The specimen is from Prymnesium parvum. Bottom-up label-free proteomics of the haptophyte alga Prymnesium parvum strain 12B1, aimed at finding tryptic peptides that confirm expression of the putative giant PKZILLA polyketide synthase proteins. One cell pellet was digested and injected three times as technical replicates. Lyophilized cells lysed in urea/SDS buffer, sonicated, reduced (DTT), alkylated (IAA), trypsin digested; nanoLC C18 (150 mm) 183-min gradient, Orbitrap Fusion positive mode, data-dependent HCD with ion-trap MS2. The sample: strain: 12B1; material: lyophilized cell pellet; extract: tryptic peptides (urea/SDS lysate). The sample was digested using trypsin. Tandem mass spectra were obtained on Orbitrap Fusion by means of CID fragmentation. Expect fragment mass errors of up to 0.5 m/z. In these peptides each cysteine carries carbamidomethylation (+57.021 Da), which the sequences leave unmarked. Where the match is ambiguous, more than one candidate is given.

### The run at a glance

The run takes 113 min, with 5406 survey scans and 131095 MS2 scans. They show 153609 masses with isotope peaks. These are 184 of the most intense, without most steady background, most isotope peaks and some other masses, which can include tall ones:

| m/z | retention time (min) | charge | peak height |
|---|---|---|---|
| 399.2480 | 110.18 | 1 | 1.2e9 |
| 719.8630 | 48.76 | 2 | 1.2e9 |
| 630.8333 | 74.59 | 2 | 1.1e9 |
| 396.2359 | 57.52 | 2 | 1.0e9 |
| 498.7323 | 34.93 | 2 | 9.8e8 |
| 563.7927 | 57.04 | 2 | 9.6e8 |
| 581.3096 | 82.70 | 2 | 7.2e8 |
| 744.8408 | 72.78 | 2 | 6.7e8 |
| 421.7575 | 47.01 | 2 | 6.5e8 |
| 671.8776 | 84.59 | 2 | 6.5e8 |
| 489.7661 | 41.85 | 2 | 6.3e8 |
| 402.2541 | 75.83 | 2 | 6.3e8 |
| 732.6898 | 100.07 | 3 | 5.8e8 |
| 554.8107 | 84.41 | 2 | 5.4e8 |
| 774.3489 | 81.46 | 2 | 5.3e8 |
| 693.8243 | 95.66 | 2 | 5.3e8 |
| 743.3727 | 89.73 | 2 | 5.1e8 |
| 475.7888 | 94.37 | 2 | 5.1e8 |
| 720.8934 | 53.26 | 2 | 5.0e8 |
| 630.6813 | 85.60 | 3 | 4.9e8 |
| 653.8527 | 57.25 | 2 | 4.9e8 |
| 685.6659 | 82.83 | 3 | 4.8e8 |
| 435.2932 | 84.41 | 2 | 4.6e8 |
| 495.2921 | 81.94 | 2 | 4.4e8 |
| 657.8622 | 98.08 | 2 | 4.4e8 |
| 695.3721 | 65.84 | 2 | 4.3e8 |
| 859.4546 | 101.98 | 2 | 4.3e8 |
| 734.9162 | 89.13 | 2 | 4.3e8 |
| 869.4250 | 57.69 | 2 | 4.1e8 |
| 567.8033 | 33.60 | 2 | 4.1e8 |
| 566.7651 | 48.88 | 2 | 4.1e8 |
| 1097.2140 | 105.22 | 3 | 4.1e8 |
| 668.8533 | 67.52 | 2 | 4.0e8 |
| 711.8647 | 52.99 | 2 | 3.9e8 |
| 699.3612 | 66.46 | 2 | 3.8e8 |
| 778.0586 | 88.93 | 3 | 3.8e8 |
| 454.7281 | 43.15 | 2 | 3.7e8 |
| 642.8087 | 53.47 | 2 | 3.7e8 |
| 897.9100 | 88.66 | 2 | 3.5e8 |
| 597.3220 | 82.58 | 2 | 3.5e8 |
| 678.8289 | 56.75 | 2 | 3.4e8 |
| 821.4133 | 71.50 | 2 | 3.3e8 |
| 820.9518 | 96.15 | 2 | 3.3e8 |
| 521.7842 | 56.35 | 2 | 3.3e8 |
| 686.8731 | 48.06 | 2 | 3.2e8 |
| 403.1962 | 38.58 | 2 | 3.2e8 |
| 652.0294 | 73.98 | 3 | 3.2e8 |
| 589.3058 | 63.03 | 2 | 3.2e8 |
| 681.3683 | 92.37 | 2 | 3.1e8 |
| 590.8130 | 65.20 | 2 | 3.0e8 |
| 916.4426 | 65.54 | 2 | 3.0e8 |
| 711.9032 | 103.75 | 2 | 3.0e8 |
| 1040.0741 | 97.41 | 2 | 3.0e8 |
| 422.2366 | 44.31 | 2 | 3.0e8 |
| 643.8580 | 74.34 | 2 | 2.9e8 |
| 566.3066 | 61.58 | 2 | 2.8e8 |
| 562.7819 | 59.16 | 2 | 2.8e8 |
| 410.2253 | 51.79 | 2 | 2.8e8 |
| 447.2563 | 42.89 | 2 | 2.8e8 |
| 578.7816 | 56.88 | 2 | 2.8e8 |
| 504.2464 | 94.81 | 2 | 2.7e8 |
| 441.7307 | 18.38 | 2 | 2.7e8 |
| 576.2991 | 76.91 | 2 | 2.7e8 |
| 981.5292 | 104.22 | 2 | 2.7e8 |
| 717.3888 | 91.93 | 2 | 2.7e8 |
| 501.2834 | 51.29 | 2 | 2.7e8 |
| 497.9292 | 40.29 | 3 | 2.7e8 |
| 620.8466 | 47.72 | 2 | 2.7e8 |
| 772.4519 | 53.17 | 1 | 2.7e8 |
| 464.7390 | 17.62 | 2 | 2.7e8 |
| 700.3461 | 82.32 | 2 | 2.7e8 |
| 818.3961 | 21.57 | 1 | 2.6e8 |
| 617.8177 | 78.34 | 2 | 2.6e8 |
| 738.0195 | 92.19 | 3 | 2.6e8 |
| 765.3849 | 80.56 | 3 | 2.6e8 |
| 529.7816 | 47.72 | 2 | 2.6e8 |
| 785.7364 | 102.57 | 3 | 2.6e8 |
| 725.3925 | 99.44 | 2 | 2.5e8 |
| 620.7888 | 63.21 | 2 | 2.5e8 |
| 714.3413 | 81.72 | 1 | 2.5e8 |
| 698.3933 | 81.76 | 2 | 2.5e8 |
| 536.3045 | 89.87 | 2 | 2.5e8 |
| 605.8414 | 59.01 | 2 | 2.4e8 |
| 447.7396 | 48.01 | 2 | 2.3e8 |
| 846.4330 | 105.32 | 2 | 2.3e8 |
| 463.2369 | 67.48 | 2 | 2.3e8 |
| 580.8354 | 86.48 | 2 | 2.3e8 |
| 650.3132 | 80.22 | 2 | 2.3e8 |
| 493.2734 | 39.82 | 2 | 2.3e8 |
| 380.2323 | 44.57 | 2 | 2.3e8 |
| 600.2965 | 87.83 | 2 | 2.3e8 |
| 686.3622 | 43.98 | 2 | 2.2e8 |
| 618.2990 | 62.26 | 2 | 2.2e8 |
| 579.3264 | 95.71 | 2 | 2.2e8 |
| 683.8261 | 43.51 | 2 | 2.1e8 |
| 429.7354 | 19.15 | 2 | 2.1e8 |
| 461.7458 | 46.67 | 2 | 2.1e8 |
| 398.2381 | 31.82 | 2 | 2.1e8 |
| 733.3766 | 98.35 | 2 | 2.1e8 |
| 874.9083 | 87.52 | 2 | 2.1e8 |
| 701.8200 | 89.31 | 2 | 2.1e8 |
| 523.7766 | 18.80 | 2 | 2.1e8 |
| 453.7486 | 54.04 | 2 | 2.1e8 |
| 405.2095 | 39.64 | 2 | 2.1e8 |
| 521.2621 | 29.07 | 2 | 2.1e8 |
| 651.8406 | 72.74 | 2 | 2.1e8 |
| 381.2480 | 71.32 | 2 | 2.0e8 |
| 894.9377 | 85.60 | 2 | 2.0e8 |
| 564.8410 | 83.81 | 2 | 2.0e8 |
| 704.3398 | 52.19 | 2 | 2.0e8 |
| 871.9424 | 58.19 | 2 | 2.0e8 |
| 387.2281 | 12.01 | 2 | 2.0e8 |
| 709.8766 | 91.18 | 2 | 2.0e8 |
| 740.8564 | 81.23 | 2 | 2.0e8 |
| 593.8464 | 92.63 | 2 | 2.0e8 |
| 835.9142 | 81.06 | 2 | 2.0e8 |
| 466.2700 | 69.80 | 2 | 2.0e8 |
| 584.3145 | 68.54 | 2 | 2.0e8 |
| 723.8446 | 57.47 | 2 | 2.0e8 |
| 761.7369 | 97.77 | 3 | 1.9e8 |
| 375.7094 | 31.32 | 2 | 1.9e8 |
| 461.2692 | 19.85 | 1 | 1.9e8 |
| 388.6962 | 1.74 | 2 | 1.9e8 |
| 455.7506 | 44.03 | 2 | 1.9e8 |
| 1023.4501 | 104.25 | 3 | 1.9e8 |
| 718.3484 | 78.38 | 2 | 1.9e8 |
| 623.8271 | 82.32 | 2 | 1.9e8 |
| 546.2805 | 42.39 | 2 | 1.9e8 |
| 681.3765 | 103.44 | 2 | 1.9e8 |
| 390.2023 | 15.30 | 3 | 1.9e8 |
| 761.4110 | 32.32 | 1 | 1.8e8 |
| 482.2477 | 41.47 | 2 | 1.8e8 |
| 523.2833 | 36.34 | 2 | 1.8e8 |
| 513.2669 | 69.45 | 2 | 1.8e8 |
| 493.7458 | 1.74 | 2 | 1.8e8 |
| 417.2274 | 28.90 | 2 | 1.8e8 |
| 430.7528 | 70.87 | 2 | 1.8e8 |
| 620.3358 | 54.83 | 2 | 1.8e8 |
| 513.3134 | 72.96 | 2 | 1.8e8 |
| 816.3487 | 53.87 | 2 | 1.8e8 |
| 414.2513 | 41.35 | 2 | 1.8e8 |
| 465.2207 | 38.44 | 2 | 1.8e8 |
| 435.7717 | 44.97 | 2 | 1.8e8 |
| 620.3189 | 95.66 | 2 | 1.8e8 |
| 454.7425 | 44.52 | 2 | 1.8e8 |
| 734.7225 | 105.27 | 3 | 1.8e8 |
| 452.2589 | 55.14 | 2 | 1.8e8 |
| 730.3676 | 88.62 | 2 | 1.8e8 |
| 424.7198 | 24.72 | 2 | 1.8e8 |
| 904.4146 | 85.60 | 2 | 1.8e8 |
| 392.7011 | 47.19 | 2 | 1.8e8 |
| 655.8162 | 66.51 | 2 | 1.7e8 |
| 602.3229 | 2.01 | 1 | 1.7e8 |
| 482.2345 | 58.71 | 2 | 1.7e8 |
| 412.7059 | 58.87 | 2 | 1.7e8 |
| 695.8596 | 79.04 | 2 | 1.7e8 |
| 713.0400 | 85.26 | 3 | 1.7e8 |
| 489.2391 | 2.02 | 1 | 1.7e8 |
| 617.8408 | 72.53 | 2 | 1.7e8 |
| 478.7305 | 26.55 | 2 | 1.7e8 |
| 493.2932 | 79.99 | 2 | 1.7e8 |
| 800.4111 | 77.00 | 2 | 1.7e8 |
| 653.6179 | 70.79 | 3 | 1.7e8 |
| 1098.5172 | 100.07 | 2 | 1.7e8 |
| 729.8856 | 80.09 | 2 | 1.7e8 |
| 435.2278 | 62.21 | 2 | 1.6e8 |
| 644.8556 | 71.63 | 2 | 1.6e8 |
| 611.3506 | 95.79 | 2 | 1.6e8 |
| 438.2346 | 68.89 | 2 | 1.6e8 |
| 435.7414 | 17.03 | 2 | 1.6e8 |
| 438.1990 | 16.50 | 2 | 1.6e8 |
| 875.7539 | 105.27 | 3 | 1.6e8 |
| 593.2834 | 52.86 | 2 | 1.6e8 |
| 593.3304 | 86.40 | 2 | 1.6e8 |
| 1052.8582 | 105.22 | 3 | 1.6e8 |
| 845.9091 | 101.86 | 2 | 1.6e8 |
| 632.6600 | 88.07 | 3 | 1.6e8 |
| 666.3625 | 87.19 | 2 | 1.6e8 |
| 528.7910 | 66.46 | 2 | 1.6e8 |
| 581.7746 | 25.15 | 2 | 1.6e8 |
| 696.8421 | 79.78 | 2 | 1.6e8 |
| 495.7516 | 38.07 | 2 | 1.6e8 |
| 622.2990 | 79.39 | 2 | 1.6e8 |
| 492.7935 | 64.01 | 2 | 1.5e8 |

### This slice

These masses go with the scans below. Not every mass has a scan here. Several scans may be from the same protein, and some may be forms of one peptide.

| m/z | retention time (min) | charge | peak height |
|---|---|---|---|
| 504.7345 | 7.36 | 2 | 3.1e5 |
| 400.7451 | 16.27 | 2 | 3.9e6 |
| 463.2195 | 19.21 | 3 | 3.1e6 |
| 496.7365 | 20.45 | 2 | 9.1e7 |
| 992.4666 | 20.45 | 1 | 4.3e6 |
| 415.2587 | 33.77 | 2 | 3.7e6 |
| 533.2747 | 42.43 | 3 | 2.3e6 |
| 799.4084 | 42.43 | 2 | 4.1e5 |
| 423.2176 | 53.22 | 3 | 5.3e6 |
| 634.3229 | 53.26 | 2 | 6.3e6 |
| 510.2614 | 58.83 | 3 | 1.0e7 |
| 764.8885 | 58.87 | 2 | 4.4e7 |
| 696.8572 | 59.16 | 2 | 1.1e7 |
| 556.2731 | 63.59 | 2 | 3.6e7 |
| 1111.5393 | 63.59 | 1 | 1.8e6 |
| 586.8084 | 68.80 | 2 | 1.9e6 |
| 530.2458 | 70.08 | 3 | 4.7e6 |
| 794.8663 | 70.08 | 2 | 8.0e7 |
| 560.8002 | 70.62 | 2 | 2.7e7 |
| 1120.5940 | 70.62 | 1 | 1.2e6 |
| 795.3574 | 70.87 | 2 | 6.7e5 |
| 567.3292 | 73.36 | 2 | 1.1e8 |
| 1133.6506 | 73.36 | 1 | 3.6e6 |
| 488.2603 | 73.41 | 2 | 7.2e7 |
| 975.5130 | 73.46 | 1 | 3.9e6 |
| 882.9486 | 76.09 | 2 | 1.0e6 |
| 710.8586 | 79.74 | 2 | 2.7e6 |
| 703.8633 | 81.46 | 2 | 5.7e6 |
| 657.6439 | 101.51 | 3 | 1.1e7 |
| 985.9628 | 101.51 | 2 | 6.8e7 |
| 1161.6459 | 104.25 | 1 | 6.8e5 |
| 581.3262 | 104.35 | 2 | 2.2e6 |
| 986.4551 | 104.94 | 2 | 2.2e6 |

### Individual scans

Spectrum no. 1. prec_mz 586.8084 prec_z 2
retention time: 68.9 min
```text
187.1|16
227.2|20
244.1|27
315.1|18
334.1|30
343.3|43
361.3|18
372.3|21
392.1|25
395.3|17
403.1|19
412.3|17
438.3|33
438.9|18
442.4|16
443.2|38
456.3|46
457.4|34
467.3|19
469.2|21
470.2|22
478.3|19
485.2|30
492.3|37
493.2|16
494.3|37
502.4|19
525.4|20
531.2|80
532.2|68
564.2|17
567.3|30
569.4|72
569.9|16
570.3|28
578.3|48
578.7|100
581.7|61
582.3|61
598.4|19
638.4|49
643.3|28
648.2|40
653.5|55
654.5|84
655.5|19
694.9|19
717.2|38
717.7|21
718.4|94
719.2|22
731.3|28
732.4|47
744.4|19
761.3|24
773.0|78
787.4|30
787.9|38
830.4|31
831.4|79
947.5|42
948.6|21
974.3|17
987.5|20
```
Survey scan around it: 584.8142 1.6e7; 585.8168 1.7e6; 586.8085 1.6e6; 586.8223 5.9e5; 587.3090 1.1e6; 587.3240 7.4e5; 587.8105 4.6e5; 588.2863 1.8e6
Labelled peaks:
- b2, 187.1
- b3, 244.1
- a4, 315.1
- b4, 343.3
- y3, 403.1
- b5, 456.3
- y5, 531.2
- y6, 717.2
- y7, 830.4
Potential peptides:
* SVGVLWGANNR, good
From: Phosphoglycolate phosphatase (AB1Y20_006608, A0AB34IXV8)

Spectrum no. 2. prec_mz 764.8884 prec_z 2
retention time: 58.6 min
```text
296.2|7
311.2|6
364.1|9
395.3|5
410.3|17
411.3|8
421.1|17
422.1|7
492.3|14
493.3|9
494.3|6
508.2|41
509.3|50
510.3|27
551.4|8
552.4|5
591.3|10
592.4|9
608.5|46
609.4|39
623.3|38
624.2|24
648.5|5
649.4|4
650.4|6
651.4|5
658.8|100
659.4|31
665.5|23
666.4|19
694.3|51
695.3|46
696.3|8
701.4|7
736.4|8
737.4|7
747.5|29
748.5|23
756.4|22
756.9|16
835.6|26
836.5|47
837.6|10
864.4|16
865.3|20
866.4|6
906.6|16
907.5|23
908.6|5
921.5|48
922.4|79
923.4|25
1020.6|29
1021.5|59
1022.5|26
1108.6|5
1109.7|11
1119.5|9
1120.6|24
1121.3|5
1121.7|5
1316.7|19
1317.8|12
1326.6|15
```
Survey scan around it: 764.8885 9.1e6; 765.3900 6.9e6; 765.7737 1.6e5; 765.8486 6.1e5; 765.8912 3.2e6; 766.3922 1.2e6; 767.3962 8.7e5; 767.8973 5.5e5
Labelled peaks:
- b3, 311.2
- y3, 364.1
- b4, 410.3
- y4, 421.1
- b5-NH3, 492.3
- y5, 508.2
- b5, 509.3
- y12-H2O²⁺, 551.4
- b6-NH3, 591.3
- b6, 608.5
- y6, 623.3
- b7-NH3, 648.5
- y14²⁺, 658.8
- b7, 665.5
- y7, 694.3
- a8, 736.4
- b8-NH3, 747.5
- b9, 835.6
- y9, 864.4
- b10, 906.6
- y10, 921.5
- y11, 1020.6
- b11, 1021.5
- b11 M+1, 1022.5
- b12, 1108.6
- y12, 1119.5
Potential peptides:
* VNPVVVGVAADSGCGK, firm
From: Phosphoribulokinase, chloroplastic (PRK, Q24LS8)

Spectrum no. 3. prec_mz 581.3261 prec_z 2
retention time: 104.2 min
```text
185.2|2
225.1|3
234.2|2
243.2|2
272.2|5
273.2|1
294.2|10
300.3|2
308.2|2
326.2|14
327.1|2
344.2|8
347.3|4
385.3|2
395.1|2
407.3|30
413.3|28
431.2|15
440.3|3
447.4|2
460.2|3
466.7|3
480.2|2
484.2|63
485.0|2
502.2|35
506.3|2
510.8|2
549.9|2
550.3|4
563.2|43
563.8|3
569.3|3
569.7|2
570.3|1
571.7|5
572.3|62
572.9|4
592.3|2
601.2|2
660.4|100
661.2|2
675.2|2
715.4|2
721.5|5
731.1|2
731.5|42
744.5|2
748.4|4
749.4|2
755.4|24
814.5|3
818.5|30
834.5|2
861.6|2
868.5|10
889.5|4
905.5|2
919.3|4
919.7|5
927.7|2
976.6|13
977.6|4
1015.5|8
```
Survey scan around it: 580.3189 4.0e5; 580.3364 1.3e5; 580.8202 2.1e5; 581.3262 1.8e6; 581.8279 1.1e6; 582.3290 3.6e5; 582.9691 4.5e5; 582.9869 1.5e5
Labelled peaks:
- b2-H2O, 225.1
- b2, 243.2
- y2, 294.2
- b3-H2O, 326.2
- b3, 344.2
- y3, 407.3
- b4-H2O, 413.3
- b4, 431.2
- y9²⁺, 460.2
- b5-H2O, 484.2
- b5, 502.2
- y4, 506.3
- y5, 563.2
- p-H2O²⁺, 572.3
- y6, 660.4
- y7, 731.5
- b8, 755.4
- y8, 818.5
- b9, 868.5
- y9, 919.7
- b10, 1015.5
Potential peptides:
* (+27.99)-LTTSAPGVLFK, good
From: Phosphoribulokinase, chloroplastic (PRK, Q24LS8)

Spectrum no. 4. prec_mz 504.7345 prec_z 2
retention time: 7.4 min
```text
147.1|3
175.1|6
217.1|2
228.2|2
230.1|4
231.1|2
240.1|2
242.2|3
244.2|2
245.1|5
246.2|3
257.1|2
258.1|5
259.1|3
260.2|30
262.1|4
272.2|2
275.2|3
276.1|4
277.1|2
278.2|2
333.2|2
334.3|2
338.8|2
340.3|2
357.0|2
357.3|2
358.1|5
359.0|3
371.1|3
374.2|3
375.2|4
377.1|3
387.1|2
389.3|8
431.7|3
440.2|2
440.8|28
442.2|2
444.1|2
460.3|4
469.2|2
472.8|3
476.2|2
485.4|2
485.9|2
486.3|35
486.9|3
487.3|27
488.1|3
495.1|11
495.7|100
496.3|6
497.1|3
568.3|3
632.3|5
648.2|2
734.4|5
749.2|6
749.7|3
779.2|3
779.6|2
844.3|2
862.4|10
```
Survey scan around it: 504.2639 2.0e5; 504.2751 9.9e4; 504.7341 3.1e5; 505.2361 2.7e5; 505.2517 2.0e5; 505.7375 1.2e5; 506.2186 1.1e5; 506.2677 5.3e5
Labelled peaks:
- y1, 147.1
- b3, 230.1
- y2-NH3, 258.1
- y2, 275.2
- y3-NH3, 357.3
- y3, 374.2
- b4, 377.1
- y7²⁺, 440.8
- y4-NH3, 486.3
- p-H2O²⁺, 495.7
- y5, 632.3
- b7, 734.4
- b8-H2O, 844.3
- b8, 862.4
Potential peptides:
* GATM(+15.99)EEVQK, firm
From: Phosphoribulokinase, chloroplastic (PRK, Q24LS8)

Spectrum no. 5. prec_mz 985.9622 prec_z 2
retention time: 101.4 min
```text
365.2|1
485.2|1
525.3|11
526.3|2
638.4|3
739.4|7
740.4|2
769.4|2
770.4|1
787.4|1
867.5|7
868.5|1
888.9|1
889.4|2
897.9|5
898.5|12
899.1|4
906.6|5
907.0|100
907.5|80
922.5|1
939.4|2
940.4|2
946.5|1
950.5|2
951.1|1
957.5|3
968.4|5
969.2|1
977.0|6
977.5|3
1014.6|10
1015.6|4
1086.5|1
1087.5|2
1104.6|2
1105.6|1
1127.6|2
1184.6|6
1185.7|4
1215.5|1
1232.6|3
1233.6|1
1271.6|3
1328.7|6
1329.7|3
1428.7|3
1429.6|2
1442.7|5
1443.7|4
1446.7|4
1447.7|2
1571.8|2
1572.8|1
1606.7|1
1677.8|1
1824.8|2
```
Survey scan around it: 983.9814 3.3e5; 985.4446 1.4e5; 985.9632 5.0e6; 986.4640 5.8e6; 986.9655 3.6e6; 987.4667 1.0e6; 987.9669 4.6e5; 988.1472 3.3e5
Labelled peaks:
- y4, 525.3
- y4 M+1, 526.3
- y5, 638.4
- y6, 739.4
- y6 M+1, 740.4
- b9-H2O, 769.4
- b9, 787.4
- y7, 867.5
- y7 M+1, 868.5
- y17-H2O²⁺, 897.9
- y17²⁺, 907.0
- b11-H2O, 939.4
- b11-NH3, 940.4
- b11, 957.5
- p-H2O²⁺, 977.0
- y8, 1014.6
- y8 M+1, 1015.6
- b12-H2O, 1086.5
- b12, 1104.6
- b12 M+1, 1105.6
- y10, 1184.6
- y10 M+1, 1185.7
- b13, 1232.6
- b13 M+1, 1233.6
- y11, 1271.6
- y12, 1328.7
- y12 M+1, 1329.7
- b15-H2O, 1428.7
- y13, 1442.7
- y13 M+1, 1443.7
- b15, 1446.7
- b15 M+1, 1447.7
- b17, 1677.8
Potential peptides:
* ASPGSENGSGLFQTICAFK, firm
From: Phosphoribulokinase, chloroplastic (PRK, Q24LS8)

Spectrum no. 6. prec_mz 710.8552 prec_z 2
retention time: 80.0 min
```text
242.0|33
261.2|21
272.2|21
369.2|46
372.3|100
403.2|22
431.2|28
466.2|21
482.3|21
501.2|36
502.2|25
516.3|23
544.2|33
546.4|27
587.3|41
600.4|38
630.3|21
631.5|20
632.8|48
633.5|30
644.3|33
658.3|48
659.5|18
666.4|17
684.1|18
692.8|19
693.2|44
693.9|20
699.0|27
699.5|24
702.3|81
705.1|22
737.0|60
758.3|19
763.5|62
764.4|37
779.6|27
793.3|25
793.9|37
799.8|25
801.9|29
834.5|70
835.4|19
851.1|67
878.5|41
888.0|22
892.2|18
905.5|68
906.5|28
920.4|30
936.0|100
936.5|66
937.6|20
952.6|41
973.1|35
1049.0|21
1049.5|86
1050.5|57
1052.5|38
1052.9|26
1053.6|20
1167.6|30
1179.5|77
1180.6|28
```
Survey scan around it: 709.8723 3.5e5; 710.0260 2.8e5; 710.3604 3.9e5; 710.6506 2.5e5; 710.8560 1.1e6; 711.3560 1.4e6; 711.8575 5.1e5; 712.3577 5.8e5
Labelled peaks:
- b3, 369.2
- y3, 372.3
- y4, 501.2
- b4, 516.3
- b5, 587.3
- y5, 600.4
- a6, 630.3
- y11²⁺, 632.8
- b6, 658.3
- b6 M+1, 659.5
- y6, 763.5
- y6 M+1, 764.4
- y7, 834.5
- y7 M+1, 835.4
- y8, 905.5
- y8 M+1, 906.5
- b8, 920.4
- b9, 1049.5
- b9 M+1, 1050.5
- y9, 1052.5
- y10, 1167.6
Potential peptides:
* (+27.99)-KPDFAAYVEPQK, good
From: Phosphoribulokinase, chloroplastic (PRK, Q24LS8)

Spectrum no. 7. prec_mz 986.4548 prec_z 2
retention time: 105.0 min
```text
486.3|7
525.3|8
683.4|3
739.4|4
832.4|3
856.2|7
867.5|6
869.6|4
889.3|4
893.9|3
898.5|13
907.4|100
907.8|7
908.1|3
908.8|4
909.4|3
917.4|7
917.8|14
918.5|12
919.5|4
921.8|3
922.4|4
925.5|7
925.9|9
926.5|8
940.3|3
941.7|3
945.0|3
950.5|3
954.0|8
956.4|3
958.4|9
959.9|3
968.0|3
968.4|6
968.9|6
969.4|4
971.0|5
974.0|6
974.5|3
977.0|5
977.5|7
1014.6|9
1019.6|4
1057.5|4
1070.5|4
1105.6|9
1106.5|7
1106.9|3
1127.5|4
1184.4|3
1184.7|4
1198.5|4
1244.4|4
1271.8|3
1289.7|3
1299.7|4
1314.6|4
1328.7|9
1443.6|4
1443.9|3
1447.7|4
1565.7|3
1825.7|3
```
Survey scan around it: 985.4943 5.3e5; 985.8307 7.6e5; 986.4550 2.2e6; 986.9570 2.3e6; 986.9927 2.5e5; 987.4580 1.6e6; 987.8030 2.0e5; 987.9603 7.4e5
Against scan 5, this peptide measures about 0.99 Da heavier. Recurring here: scan 5's y4, y6, y7, y8, y10, y11, y12 and y17²⁺.
Labelled peaks:
- y4, 525.3
- b8-H2O, 683.4
- y6, 739.4
- y7, 867.5
- y17-H2O²⁺, 898.5
- y17²⁺, 907.4
- b11, 958.4
- p-H2O²⁺, 977.5
- y8, 1014.6
- b12, 1105.6
- b12 M+1, 1106.5
- y10, 1184.7
- y11, 1271.8
- y12, 1328.7
- b15, 1447.7
- b18, 1825.7
Potential peptides:
* ASPGSEN(+0.98)GSGLFQTICAFK, good
From: Phosphoribulokinase, chloroplastic (PRK, Q24LS8)

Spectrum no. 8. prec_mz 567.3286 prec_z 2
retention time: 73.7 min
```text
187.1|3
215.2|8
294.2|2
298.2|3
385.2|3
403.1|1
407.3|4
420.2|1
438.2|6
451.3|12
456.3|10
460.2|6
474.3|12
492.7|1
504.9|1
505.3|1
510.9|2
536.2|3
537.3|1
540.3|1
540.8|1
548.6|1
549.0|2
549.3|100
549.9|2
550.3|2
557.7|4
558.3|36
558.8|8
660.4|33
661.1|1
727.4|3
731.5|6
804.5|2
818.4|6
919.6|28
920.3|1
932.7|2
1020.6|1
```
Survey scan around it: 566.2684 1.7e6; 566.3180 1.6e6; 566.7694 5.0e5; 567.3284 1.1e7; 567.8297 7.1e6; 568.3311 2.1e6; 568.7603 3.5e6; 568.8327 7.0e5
Against scan 3, this peptide measures about 27.99 Da lighter. Recurring here: scan 3's y2, y3, y6, y7, y8, y9 and y9²⁺. Moved by the same mass: that scan's b2 to 215.2, b5 to 474.3, b8 to 727.4.
Labelled peaks:
- a2, 187.1
- b2, 215.2
- y2, 294.2
- b3-H2O, 298.2
- b4-H2O, 385.2
- y3, 407.3
- y9-H2O²⁺, 451.3
- b5-H2O, 456.3
- y9²⁺, 460.2
- b5, 474.3
- p-H2O²⁺, 558.3
- y6, 660.4
- b8, 727.4
- y7, 731.5
- y8, 818.4
- y9, 919.6
Potential peptides:
* LTTSAPGVLFK, firm
From: Phosphoribulokinase, chloroplastic (PRK, Q24LS8)

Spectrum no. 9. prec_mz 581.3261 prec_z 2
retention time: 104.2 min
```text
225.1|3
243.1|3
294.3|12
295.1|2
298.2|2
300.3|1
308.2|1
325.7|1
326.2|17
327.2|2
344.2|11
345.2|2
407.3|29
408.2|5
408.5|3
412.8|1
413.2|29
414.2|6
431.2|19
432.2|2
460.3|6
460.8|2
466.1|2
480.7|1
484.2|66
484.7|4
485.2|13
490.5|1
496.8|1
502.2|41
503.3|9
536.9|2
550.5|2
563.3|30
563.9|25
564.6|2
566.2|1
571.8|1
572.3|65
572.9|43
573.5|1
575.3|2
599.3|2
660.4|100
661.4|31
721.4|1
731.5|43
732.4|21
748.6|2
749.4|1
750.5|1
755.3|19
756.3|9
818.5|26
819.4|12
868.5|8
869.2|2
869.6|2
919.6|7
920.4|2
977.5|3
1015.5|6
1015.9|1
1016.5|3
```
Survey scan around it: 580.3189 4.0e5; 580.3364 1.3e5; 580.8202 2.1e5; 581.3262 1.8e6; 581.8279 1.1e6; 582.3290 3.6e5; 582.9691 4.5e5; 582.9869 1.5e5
The same precursor as scan 3 and at about the same time. Shared peaks include scan 3's y2, y3, y5, y6, y7, y8, y9 and y9²⁺.
Labelled peaks:
- b2-H2O, 225.1
- b2, 243.1
- y2, 294.3
- b3-H2O, 326.2
- b3, 344.2
- y3, 407.3
- y3 M+1, 408.2
- b4-H2O, 413.2
- b4, 431.2
- b4 M+1, 432.2
- y9²⁺, 460.3
- b5-H2O, 484.2
- b5, 502.2
- b5 M+1, 503.3
- y5, 563.3
- p-H2O²⁺, 572.3
- b6, 599.3
- y6, 660.4
- y6 M+1, 661.4
- y7, 731.5
- y7 M+1, 732.4
- b8, 755.3
- b8 M+1, 756.3
- y8, 818.5
- y8 M+1, 819.4
- b9, 868.5
- y9, 919.6
- y9 M+1, 920.4
- b10, 1015.5
Potential peptides:
* (+27.99)-LTTSAPGVLFK, good
From: Phosphoribulokinase, chloroplastic (PRK, Q24LS8)

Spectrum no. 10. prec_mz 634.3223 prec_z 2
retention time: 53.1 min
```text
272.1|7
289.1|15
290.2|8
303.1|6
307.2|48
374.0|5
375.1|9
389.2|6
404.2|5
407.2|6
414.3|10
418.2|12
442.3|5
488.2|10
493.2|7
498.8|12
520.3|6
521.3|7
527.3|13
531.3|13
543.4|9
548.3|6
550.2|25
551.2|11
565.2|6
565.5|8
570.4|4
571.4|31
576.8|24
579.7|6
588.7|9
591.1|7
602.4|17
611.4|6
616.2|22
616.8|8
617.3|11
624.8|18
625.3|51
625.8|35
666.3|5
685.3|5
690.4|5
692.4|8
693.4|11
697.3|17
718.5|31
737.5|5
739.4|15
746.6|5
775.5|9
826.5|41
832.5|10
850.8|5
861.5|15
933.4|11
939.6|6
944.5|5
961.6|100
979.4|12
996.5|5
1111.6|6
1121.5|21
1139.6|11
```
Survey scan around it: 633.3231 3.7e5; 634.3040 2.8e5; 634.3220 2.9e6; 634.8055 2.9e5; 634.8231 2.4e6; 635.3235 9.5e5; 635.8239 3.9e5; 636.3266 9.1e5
Labelled peaks:
- y2-H2O, 289.1
- y2, 307.2
- y3-H2O, 418.2
- y4, 493.2
- a5, 543.4
- y5, 550.2
- y5 M+1, 551.2
- b5, 571.4
- p-H2O²⁺, 625.3
- a6, 690.4
- y6, 697.3
- b6, 718.5
- b7, 775.5
- b8, 832.5
- b9-NH3, 944.5
- b9, 961.6
- y10, 1111.6
- b10, 1121.5
Potential peptides:
* RLTSIFGGECK, firm
From: Phosphoribulokinase, chloroplastic (PRK, Q24LS8)

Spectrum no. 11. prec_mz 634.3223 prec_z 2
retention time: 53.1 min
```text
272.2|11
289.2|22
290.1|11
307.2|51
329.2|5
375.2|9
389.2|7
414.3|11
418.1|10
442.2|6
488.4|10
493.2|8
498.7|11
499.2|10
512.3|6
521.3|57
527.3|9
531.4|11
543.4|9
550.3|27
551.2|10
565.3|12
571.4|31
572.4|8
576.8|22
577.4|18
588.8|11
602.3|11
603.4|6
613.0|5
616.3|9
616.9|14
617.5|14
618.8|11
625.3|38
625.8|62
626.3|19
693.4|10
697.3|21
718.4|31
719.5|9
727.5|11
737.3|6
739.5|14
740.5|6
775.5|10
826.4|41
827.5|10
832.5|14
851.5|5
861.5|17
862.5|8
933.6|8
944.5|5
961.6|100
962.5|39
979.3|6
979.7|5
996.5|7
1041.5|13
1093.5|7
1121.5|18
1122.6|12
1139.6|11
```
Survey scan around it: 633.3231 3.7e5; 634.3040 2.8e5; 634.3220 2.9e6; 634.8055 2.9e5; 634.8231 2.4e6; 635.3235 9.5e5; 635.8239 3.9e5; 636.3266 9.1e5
Same precursor as scan 10 and at about the same time. Shared peaks include scan 10's b7, b8, b9, b10, y2, y4, y5 and y6.
Labelled peaks:
- y2-H2O, 289.2
- y2, 307.2
- y4, 493.2
- y5, 550.3
- y5 M+1, 551.2
- b5, 571.4
- b5 M+1, 572.4
- p-H2O²⁺, 625.3
- y6, 697.3
- b6, 718.4
- b6 M+1, 719.5
- b7, 775.5
- b8, 832.5
- b9-NH3, 944.5
- b9, 961.6
- b9 M+1, 962.5
- b10, 1121.5
- b10 M+1, 1122.6
Potential peptides:
* RLTSIFGGECK, firm
From: Phosphoribulokinase, chloroplastic (PRK, Q24LS8)

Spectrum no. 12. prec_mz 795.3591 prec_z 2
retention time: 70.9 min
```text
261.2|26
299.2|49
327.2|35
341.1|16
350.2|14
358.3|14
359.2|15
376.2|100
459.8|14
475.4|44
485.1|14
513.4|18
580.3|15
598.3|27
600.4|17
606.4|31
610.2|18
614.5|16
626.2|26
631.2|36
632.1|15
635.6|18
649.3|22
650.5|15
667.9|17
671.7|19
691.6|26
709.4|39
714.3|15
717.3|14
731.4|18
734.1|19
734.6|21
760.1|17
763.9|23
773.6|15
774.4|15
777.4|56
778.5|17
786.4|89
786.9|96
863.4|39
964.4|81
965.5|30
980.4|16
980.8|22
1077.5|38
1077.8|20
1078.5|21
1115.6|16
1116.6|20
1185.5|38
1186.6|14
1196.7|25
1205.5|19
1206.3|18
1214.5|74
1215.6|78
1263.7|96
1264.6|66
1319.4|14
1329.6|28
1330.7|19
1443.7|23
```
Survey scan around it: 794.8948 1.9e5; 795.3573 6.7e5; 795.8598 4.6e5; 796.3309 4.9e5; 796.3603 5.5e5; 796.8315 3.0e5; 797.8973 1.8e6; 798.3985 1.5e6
Labelled peaks:
- y2, 261.2
- a2, 299.2
- b2, 327.2
- y3-H2O, 358.3
- y3, 376.2
- y4, 475.4
- a5, 598.3
- y5, 606.4
- b5, 626.2
- b6-H2O, 709.4
- y6-NH3, 717.3
- p-H2O²⁺, 786.4
- y7, 863.4
- y8, 964.4
- y8 M+1, 965.5
- y9, 1077.5
- b9, 1115.6
- b10, 1214.5
- y11, 1263.7
- y11 M+1, 1264.6
- b11, 1329.6
- b11 M+1, 1330.7
- b12, 1443.7
Potential peptides:
* YYGELTEQMVN(+0.98)NK, good
* YYGELTEQMVNN(+0.98)K, speculative
From: Phosphoribulokinase, chloroplastic (PRK, Q24LS8)

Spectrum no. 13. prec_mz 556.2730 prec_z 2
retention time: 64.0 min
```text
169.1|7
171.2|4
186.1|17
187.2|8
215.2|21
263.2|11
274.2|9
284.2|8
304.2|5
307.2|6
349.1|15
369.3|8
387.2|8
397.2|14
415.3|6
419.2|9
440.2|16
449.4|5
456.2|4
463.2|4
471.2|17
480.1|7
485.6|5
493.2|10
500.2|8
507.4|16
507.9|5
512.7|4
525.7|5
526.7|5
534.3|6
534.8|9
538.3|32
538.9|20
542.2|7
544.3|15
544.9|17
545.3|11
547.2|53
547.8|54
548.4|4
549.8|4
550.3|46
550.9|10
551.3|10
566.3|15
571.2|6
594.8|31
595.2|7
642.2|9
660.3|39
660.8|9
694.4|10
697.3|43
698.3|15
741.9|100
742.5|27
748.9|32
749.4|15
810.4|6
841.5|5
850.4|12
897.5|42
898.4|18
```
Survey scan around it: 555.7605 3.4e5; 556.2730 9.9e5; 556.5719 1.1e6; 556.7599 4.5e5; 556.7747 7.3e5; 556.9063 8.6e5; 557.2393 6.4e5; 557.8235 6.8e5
Against scan 10, the neutral mass is about 156.10 Da lighter. The peaks in common include that scan's y2, y4, y5 and y6. Moved by the same mass: that scan's b5 to 415.3 (b4 here).
Labelled peaks:
- b2, 215.2
- a3, 274.2
- b3-H2O, 284.2
- y2, 307.2
- a4, 387.2
- b4-H2O, 397.2
- b4, 415.3
- y3-NH3, 419.2
- y8²⁺, 449.4
- y4, 493.2
- b5-H2O, 544.3
- p-H2O²⁺, 547.8
- y5, 550.3
- y6, 697.3
- y6 M+1, 698.3
- y7, 810.4
- y8, 897.5
- y8 M+1, 898.4
Potential peptides:
* LTSIFGGECK, firm
From: Phosphoribulokinase, chloroplastic (PRK, Q24LS8)

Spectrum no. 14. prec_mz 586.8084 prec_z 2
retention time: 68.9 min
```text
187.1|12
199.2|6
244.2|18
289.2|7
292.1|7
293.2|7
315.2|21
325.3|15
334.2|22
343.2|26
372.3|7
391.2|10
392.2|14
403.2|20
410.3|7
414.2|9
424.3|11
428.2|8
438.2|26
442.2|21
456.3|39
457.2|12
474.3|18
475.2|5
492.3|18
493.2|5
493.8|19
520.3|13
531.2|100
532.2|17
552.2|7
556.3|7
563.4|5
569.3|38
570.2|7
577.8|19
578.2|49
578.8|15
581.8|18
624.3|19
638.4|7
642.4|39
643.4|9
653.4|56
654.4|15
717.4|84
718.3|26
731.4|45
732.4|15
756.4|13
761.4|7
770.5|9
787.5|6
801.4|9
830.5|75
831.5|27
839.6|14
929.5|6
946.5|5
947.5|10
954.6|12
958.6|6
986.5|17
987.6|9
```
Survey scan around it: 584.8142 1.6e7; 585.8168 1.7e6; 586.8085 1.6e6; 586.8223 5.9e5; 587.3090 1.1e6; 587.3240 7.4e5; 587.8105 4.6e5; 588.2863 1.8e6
Same precursor as scan 1 and at about the same time. Shared peaks include scan 1's b2, b3, b4, y3, y5, y6 and y7.
Labelled peaks:
- b2, 187.1
- b3, 244.2
- y2, 289.2
- a4, 315.2
- b4-H2O, 325.3
- b4, 343.2
- y3, 403.2
- b5-H2O, 438.2
- b5 or y4-H2O, 456.3
- y4, 474.3
- y4 M+1, 475.2
- y9²⁺, 493.8
- y5, 531.2
- y5 M+1, 532.2
- p-H2O²⁺, 578.2
- b6-H2O, 624.3
- b6, 642.4
- b6 M+1, 643.4
- y6, 717.4
- y6 M+1, 718.3
- b8, 770.5
- y7, 830.5
- y7 M+1, 831.5
- y8, 929.5
- y9, 986.5
- y9 M+1, 987.6
Potential peptides:
* SVGVLWGANNR, firm
From: Phosphoglycolate phosphatase (AB1Y20_006608, A0AB34IXV8)

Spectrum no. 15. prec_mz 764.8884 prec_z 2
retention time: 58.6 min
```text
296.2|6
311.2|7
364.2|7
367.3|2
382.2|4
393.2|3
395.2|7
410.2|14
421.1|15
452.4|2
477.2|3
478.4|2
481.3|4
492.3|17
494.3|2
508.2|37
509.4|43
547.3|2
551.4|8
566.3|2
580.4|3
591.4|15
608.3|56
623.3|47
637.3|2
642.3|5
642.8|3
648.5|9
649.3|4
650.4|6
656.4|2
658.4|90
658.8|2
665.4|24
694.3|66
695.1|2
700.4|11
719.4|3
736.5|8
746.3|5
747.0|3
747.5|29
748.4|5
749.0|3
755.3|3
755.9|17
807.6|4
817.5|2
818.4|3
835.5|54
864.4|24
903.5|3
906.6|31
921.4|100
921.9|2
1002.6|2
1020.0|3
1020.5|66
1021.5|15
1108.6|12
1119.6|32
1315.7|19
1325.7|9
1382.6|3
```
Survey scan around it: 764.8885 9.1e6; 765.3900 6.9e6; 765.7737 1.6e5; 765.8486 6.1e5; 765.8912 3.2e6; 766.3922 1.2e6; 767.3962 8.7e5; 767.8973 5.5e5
The same precursor as scan 2 and at about the same time. The peaks in common include that scan's y5, y6, y7, y9, y10, y11, y12 and y14²⁺.
Labelled peaks:
- b3, 311.2
- y3, 364.2
- a4, 382.2
- b4-NH3, 393.2
- b4, 410.2
- y4, 421.1
- a5, 481.3
- b5-NH3, 492.3
- y5, 508.2
- b5, 509.4
- y12-H2O²⁺, 551.4
- a6, 580.4
- b6-NH3, 591.4
- b6, 608.3
- y6, 623.3
- a7, 637.3
- b7-NH3, 648.5
- b7-NH3 M+1, 649.3
- y14²⁺, 658.4
- b7, 665.4
- y7, 694.3
- a8, 736.5
- b8-NH3, 747.5
- b8-NH3 M+1, 748.4
- p-H2O²⁺, 755.9
- a9, 807.6
- b9-H2O, 817.5
- b9-NH3, 818.4
- b9, 835.5
- y9, 864.4
- y10-H2O, 903.5
- b10, 906.6
- y10, 921.4
- y11, 1020.5
- b12, 1108.6
- y12, 1119.6
- y14, 1315.7
- b14, 1325.7
- b15, 1382.6
Potential peptides:
* VNPVVVGVAADSGCGK, firm
From: Phosphoribulokinase, chloroplastic (PRK, Q24LS8)

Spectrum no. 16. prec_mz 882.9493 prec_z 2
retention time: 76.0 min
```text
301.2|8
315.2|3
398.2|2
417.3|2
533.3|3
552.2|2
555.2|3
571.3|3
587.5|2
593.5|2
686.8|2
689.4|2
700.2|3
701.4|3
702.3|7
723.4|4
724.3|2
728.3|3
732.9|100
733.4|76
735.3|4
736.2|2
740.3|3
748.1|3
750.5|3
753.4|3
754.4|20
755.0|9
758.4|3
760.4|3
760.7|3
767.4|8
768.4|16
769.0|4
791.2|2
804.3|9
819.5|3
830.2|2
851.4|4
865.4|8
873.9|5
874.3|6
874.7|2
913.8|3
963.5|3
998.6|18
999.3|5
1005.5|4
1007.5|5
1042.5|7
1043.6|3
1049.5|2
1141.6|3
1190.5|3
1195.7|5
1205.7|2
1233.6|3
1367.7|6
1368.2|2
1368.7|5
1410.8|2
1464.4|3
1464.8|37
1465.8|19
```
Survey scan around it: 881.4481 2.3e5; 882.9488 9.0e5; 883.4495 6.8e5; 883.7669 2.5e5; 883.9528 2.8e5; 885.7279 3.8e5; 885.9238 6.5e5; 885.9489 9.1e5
Labelled peaks:
- b4, 301.2
- y3, 315.2
- b5, 398.2
- y11²⁺, 571.3
- b8, 723.4
- b8 M+1, 724.3
- y14²⁺, 732.9
- y15²⁺, 768.4
- y16²⁺, 804.3
- y10, 1042.5
- y10 M+1, 1043.6
- y11, 1141.6
- y13, 1367.7
- y14, 1464.8
- y14 M+1, 1465.8
Potential peptides:
* SAAAPPEVEAEEVVAAPK, good
From: Uncharacterized protein (AB1Y20_004106, A0AB34J9A7)

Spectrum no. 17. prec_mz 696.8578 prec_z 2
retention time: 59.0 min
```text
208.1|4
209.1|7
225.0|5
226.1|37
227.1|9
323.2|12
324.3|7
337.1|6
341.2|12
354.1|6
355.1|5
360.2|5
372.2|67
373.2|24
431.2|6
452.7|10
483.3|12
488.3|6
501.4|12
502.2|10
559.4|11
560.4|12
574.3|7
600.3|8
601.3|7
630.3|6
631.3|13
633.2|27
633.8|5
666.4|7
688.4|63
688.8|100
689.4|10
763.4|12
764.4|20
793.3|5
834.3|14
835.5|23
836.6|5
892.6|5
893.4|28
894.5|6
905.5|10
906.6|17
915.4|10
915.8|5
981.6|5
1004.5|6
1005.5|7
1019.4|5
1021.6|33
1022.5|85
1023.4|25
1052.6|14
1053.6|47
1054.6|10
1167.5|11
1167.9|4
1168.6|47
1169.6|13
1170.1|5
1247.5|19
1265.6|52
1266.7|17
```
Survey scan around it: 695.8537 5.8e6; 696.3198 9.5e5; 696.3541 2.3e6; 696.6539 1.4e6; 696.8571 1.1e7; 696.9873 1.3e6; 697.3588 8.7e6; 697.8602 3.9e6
Relative to scan 6, the neutral mass is about 27.99 Da lighter. Shared peaks include scan 6's y3, y4, y5, y6, y7, y8, y9 and y10. Moved by the same mass: that scan's b3 to 341.2, b4 to 488.3, b5 to 559.4, b6 to 630.3, b8 to 892.6.
Labelled peaks:
- b2-H2O, 208.1
- b2-NH3, 209.1
- b2, 226.1
- b3-H2O, 323.2
- b3, 341.2
- y3, 372.2
- y3 M+1, 373.2
- y4-H2O, 483.3
- b4, 488.3
- y4, 501.4
- b5, 559.4
- y5, 600.3
- b6, 630.3
- p-NH3²⁺, 688.8
- y6, 763.4
- b7, 793.3
- y7, 834.3
- b8, 892.6
- y8, 905.5
- b9-NH3, 1004.5
- b9, 1021.6
- y9, 1052.6
- y10, 1167.5
- y11-NH3, 1247.5
Potential peptides:
* KPDFAAYVEPQK, firm
From: Phosphoribulokinase, chloroplastic (PRK, Q24LS8)

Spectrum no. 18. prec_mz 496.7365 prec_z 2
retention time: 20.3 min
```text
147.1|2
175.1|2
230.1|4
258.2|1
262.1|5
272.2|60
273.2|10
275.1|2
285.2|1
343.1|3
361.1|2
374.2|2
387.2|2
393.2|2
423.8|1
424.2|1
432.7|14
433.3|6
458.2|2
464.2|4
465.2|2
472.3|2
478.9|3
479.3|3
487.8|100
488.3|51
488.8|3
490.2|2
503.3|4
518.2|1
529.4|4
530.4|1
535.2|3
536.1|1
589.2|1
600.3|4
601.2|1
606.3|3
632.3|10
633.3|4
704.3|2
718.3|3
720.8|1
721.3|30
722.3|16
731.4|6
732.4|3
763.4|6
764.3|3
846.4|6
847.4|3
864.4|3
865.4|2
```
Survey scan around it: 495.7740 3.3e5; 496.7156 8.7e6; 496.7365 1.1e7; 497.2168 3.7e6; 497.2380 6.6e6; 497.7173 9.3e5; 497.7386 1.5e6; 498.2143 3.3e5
Relative to scan 4, the neutral mass is about 16.00 Da lighter. The peaks in common include scan 4's b3, y1, y2, y3 and y5. Moved by the same mass, divided by the ion's charge: that scan's b4 to 361.1, b7 to 718.3, y7²⁺ to 432.7.
Labelled peaks:
- y1, 147.1
- b3, 230.1
- y2, 275.1
- b4-H2O, 343.1
- b4, 361.1
- y3, 374.2
- y7²⁺, 432.7
- p-H2O²⁺, 487.8
- y4, 503.3
- y5, 632.3
- y5 M+1, 633.3
- b7, 718.3
- y6, 763.4
- y6 M+1, 764.3
- y7, 864.4
- y7 M+1, 865.4
Potential peptides:
* GATMEEVQK, firm
From: Phosphoribulokinase, chloroplastic (PRK, Q24LS8)

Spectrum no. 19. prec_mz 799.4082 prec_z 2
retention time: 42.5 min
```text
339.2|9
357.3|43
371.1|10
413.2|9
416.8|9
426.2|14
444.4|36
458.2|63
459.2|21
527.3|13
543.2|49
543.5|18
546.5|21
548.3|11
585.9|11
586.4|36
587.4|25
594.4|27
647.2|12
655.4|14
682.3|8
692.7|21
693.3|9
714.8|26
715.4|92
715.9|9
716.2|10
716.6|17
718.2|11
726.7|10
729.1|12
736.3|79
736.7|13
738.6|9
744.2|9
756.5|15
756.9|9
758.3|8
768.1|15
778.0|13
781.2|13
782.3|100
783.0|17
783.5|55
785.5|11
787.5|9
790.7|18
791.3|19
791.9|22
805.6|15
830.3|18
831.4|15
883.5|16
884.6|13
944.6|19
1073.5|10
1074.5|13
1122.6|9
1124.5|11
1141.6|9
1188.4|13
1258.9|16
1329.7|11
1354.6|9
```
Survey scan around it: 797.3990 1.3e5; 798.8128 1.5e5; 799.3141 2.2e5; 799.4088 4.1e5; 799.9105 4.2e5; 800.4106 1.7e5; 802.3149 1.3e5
Labelled peaks:
- y4, 458.2
- y4 M+1, 459.2
- y5, 586.4
- b7, 655.4
- y6, 715.4
- y7, 830.3
- b9, 883.5
- b11-H2O, 1122.6
Potential peptides:
* AVVAANELDEKPGER, good
From: Phosphoglycolate phosphatase (AB1Y20_006608, A0AB34IXV8)

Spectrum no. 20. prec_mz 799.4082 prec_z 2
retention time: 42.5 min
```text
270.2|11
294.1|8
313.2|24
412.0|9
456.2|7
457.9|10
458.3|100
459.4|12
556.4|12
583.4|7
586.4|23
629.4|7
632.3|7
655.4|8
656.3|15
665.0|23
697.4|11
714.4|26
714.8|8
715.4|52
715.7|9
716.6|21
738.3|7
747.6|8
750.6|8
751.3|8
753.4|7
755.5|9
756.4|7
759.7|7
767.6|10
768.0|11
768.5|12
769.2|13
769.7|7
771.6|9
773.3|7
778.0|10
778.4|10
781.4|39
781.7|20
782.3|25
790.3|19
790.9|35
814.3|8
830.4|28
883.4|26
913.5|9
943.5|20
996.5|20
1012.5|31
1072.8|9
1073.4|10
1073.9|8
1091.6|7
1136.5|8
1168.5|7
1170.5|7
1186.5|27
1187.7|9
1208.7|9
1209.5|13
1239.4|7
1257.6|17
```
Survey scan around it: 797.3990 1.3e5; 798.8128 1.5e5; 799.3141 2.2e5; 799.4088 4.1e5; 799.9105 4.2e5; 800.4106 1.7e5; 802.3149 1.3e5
Same precursor as scan 19 and at about the same time. The peaks in common include scan 19's b7, b9, y4, y5, y6 and y7.
Labelled peaks:
- b3, 270.2
- a4, 313.2
- y4, 458.3
- y4 M+1, 459.4
- y5, 586.4
- y11²⁺, 629.4
- b7, 655.4
- y12²⁺, 665.0
- y6-H2O, 697.4
- y13²⁺, 714.4
- y6, 715.4
- b8, 768.5
- p-H2O²⁺, 790.9
- y7, 830.4
- b9, 883.4
- y8, 943.5
- b10, 1012.5
- y10-H2O, 1168.5
- y10, 1186.5
- y10 M+1, 1187.7
- y11, 1257.6
Potential peptides:
* AVVAANELDEKPGER, firm
From: Phosphoglycolate phosphatase (AB1Y20_006608, A0AB34IXV8)

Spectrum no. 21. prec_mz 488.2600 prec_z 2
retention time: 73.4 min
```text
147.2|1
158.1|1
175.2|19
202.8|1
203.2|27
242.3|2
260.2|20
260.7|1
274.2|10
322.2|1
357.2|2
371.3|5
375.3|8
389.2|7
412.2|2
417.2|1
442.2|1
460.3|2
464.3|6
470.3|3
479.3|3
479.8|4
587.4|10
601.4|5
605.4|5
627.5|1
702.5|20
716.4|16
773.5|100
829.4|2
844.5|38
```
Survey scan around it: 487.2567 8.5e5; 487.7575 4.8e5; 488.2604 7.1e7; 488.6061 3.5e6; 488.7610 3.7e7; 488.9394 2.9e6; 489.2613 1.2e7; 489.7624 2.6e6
Labelled peaks:
- a2, 175.2
- b2, 203.2
- y2, 260.2
- b3, 274.2
- b4-H2O, 371.3
- y3, 375.3
- b4, 389.2
- a5, 460.3
- p-H2O²⁺, 479.3
- y5, 587.4
- b6, 601.4
- y6, 702.5
- b7, 716.4
- y7, 773.5
- b8, 829.4
- y8, 844.5
Potential peptides:
* MAADVLDLK, firm
From: Phosphoribulokinase, chloroplastic (PRK, Q24LS8)

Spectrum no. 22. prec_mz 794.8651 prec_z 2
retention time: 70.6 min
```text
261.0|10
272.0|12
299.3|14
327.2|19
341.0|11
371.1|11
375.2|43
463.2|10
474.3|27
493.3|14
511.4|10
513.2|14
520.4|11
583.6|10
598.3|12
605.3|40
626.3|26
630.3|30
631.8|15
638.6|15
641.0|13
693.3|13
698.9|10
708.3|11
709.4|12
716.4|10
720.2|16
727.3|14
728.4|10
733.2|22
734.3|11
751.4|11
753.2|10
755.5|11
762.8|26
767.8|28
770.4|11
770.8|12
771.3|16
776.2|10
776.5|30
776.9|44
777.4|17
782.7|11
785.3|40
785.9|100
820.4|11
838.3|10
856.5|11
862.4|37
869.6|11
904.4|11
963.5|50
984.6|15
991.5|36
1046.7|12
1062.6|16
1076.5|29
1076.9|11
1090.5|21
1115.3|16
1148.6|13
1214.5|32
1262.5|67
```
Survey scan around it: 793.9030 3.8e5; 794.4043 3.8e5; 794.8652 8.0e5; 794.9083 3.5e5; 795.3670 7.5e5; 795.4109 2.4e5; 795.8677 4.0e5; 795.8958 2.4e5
Relative to scan 12, the neutral mass is about 0.99 Da lighter. Recurring here: that scan's b2, b5, b9, b10 and y2.
Labelled peaks:
- y2, 261.0
- b2, 327.2
- y3, 375.2
- y4, 474.3
- b4, 513.2
- a5, 598.3
- y5, 605.3
- b5, 626.3
- y11²⁺, 631.8
- b6, 727.3
- y6, 733.2
- y6 M+1, 734.3
- p-H2O²⁺, 785.9
- b7-H2O, 838.3
- b7, 856.5
- y7, 862.4
- y8, 963.5
- y9, 1076.5
- b9, 1115.3
- b10, 1214.5
- y11, 1262.5
Potential peptides:
* YYGELTEQMVNNK, firm
From: Phosphoribulokinase, chloroplastic (PRK, Q24LS8)

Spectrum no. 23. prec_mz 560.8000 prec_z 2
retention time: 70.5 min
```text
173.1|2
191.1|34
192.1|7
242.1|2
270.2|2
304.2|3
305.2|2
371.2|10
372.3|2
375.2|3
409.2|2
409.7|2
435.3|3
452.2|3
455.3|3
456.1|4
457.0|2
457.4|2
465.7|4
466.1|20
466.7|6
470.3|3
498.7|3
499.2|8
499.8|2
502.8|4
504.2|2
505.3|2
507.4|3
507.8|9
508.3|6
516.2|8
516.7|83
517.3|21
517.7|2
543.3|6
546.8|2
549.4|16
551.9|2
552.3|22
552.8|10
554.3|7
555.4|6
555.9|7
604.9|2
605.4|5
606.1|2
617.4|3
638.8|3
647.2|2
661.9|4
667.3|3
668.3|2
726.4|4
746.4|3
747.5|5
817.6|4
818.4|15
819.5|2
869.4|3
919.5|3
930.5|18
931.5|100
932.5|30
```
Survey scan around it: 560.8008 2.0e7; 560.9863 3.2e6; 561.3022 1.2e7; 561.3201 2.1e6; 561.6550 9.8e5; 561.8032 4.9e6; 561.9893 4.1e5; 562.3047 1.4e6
Labelled peaks:
- y2, 191.1
- b2, 270.2
- y3, 304.2
- a3, 371.2
- y4, 375.2
- b4-H2O, 452.2
- b8²⁺, 466.1
- b4, 470.3
- b9²⁺, 516.7
- p-NH3²⁺, 552.8
- b5, 617.4
- b6, 746.4
- b7, 817.6
- b8, 930.5
Potential peptides:
* IREAFEAITA, firm
From: Phosphoribulokinase, chloroplastic (PRK, Q24LS8)

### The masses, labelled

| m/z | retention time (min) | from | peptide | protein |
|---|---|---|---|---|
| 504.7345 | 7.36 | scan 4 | GATM(+15.99)EEVQK | PRK |
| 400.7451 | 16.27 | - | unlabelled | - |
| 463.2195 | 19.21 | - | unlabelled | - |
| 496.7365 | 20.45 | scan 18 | GATMEEVQK | PRK |
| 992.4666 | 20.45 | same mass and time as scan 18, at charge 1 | GATMEEVQK | PRK |
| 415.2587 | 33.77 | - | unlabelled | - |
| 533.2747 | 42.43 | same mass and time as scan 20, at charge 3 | AVVAANELDEKPGER | Phosphoglycolate phosphatase (A0AB34IXV8) |
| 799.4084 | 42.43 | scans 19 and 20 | AVVAANELDEKPGER | Phosphoglycolate phosphatase (A0AB34IXV8) |
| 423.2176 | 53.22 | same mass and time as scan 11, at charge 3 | RLTSIFGGECK | PRK |
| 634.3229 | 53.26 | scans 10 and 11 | RLTSIFGGECK | PRK |
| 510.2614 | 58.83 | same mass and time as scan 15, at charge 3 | VNPVVVGVAADSGCGK | PRK |
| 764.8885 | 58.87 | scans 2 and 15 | VNPVVVGVAADSGCGK | PRK |
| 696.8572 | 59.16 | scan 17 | KPDFAAYVEPQK | PRK |
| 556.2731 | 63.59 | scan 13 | LTSIFGGECK | PRK |
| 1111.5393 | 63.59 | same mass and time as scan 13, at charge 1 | LTSIFGGECK | PRK |
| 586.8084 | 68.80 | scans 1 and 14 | SVGVLWGANNR | Phosphoglycolate phosphatase (A0AB34IXV8) |
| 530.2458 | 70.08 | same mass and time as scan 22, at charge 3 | YYGELTEQMVNNK | PRK |
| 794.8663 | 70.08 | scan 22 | YYGELTEQMVNNK | PRK |
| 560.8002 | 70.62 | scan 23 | IREAFEAITA | PRK |
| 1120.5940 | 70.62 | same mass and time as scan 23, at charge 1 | IREAFEAITA | PRK |
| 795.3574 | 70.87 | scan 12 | YYGELTEQMVN(+0.98)NK (site uncertain) | PRK |
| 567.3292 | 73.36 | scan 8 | LTTSAPGVLFK | PRK |
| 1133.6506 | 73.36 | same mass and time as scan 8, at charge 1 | LTTSAPGVLFK | PRK |
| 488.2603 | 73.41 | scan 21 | MAADVLDLK | PRK |
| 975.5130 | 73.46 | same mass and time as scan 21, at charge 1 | MAADVLDLK | PRK |
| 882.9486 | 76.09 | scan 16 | SAAAPPEVEAEEVVAAPK | Uncharacterized protein (A0AB34J9A7) |
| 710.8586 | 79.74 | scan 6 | (+27.99)-KPDFAAYVEPQK | PRK |
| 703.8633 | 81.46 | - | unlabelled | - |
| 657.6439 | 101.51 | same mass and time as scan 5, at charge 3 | ASPGSENGSGLFQTICAFK | PRK |
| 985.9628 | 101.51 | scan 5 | ASPGSENGSGLFQTICAFK | PRK |
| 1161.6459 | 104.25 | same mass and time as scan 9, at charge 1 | (+27.99)-LTTSAPGVLFK | PRK |
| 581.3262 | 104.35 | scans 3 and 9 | (+27.99)-LTTSAPGVLFK | PRK |
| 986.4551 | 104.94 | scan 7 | ASPGSEN(+0.98)GSGLFQTICAFK | PRK |

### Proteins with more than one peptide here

- Scans 1, 14, 19 and 20: 2 peptides of Phosphoglycolate phosphatase (AB1Y20_006608, A0AB34IXV8). These scans cover residues 145-159 and 216-226 of its 255 residues.
- Scans 2, 3, 4, 5, 6, 7, 8, 9, 10, 11, 12, 13, 15, 17, 18, 21, 22 and 23: 10 peptides of Phosphoribulokinase, chloroplastic (PRK, Q24LS8). These scans cover residues 34-49, 55-65, 120-128, 200-208, 214-225, 282-292 and 332-373 of its 373 residues.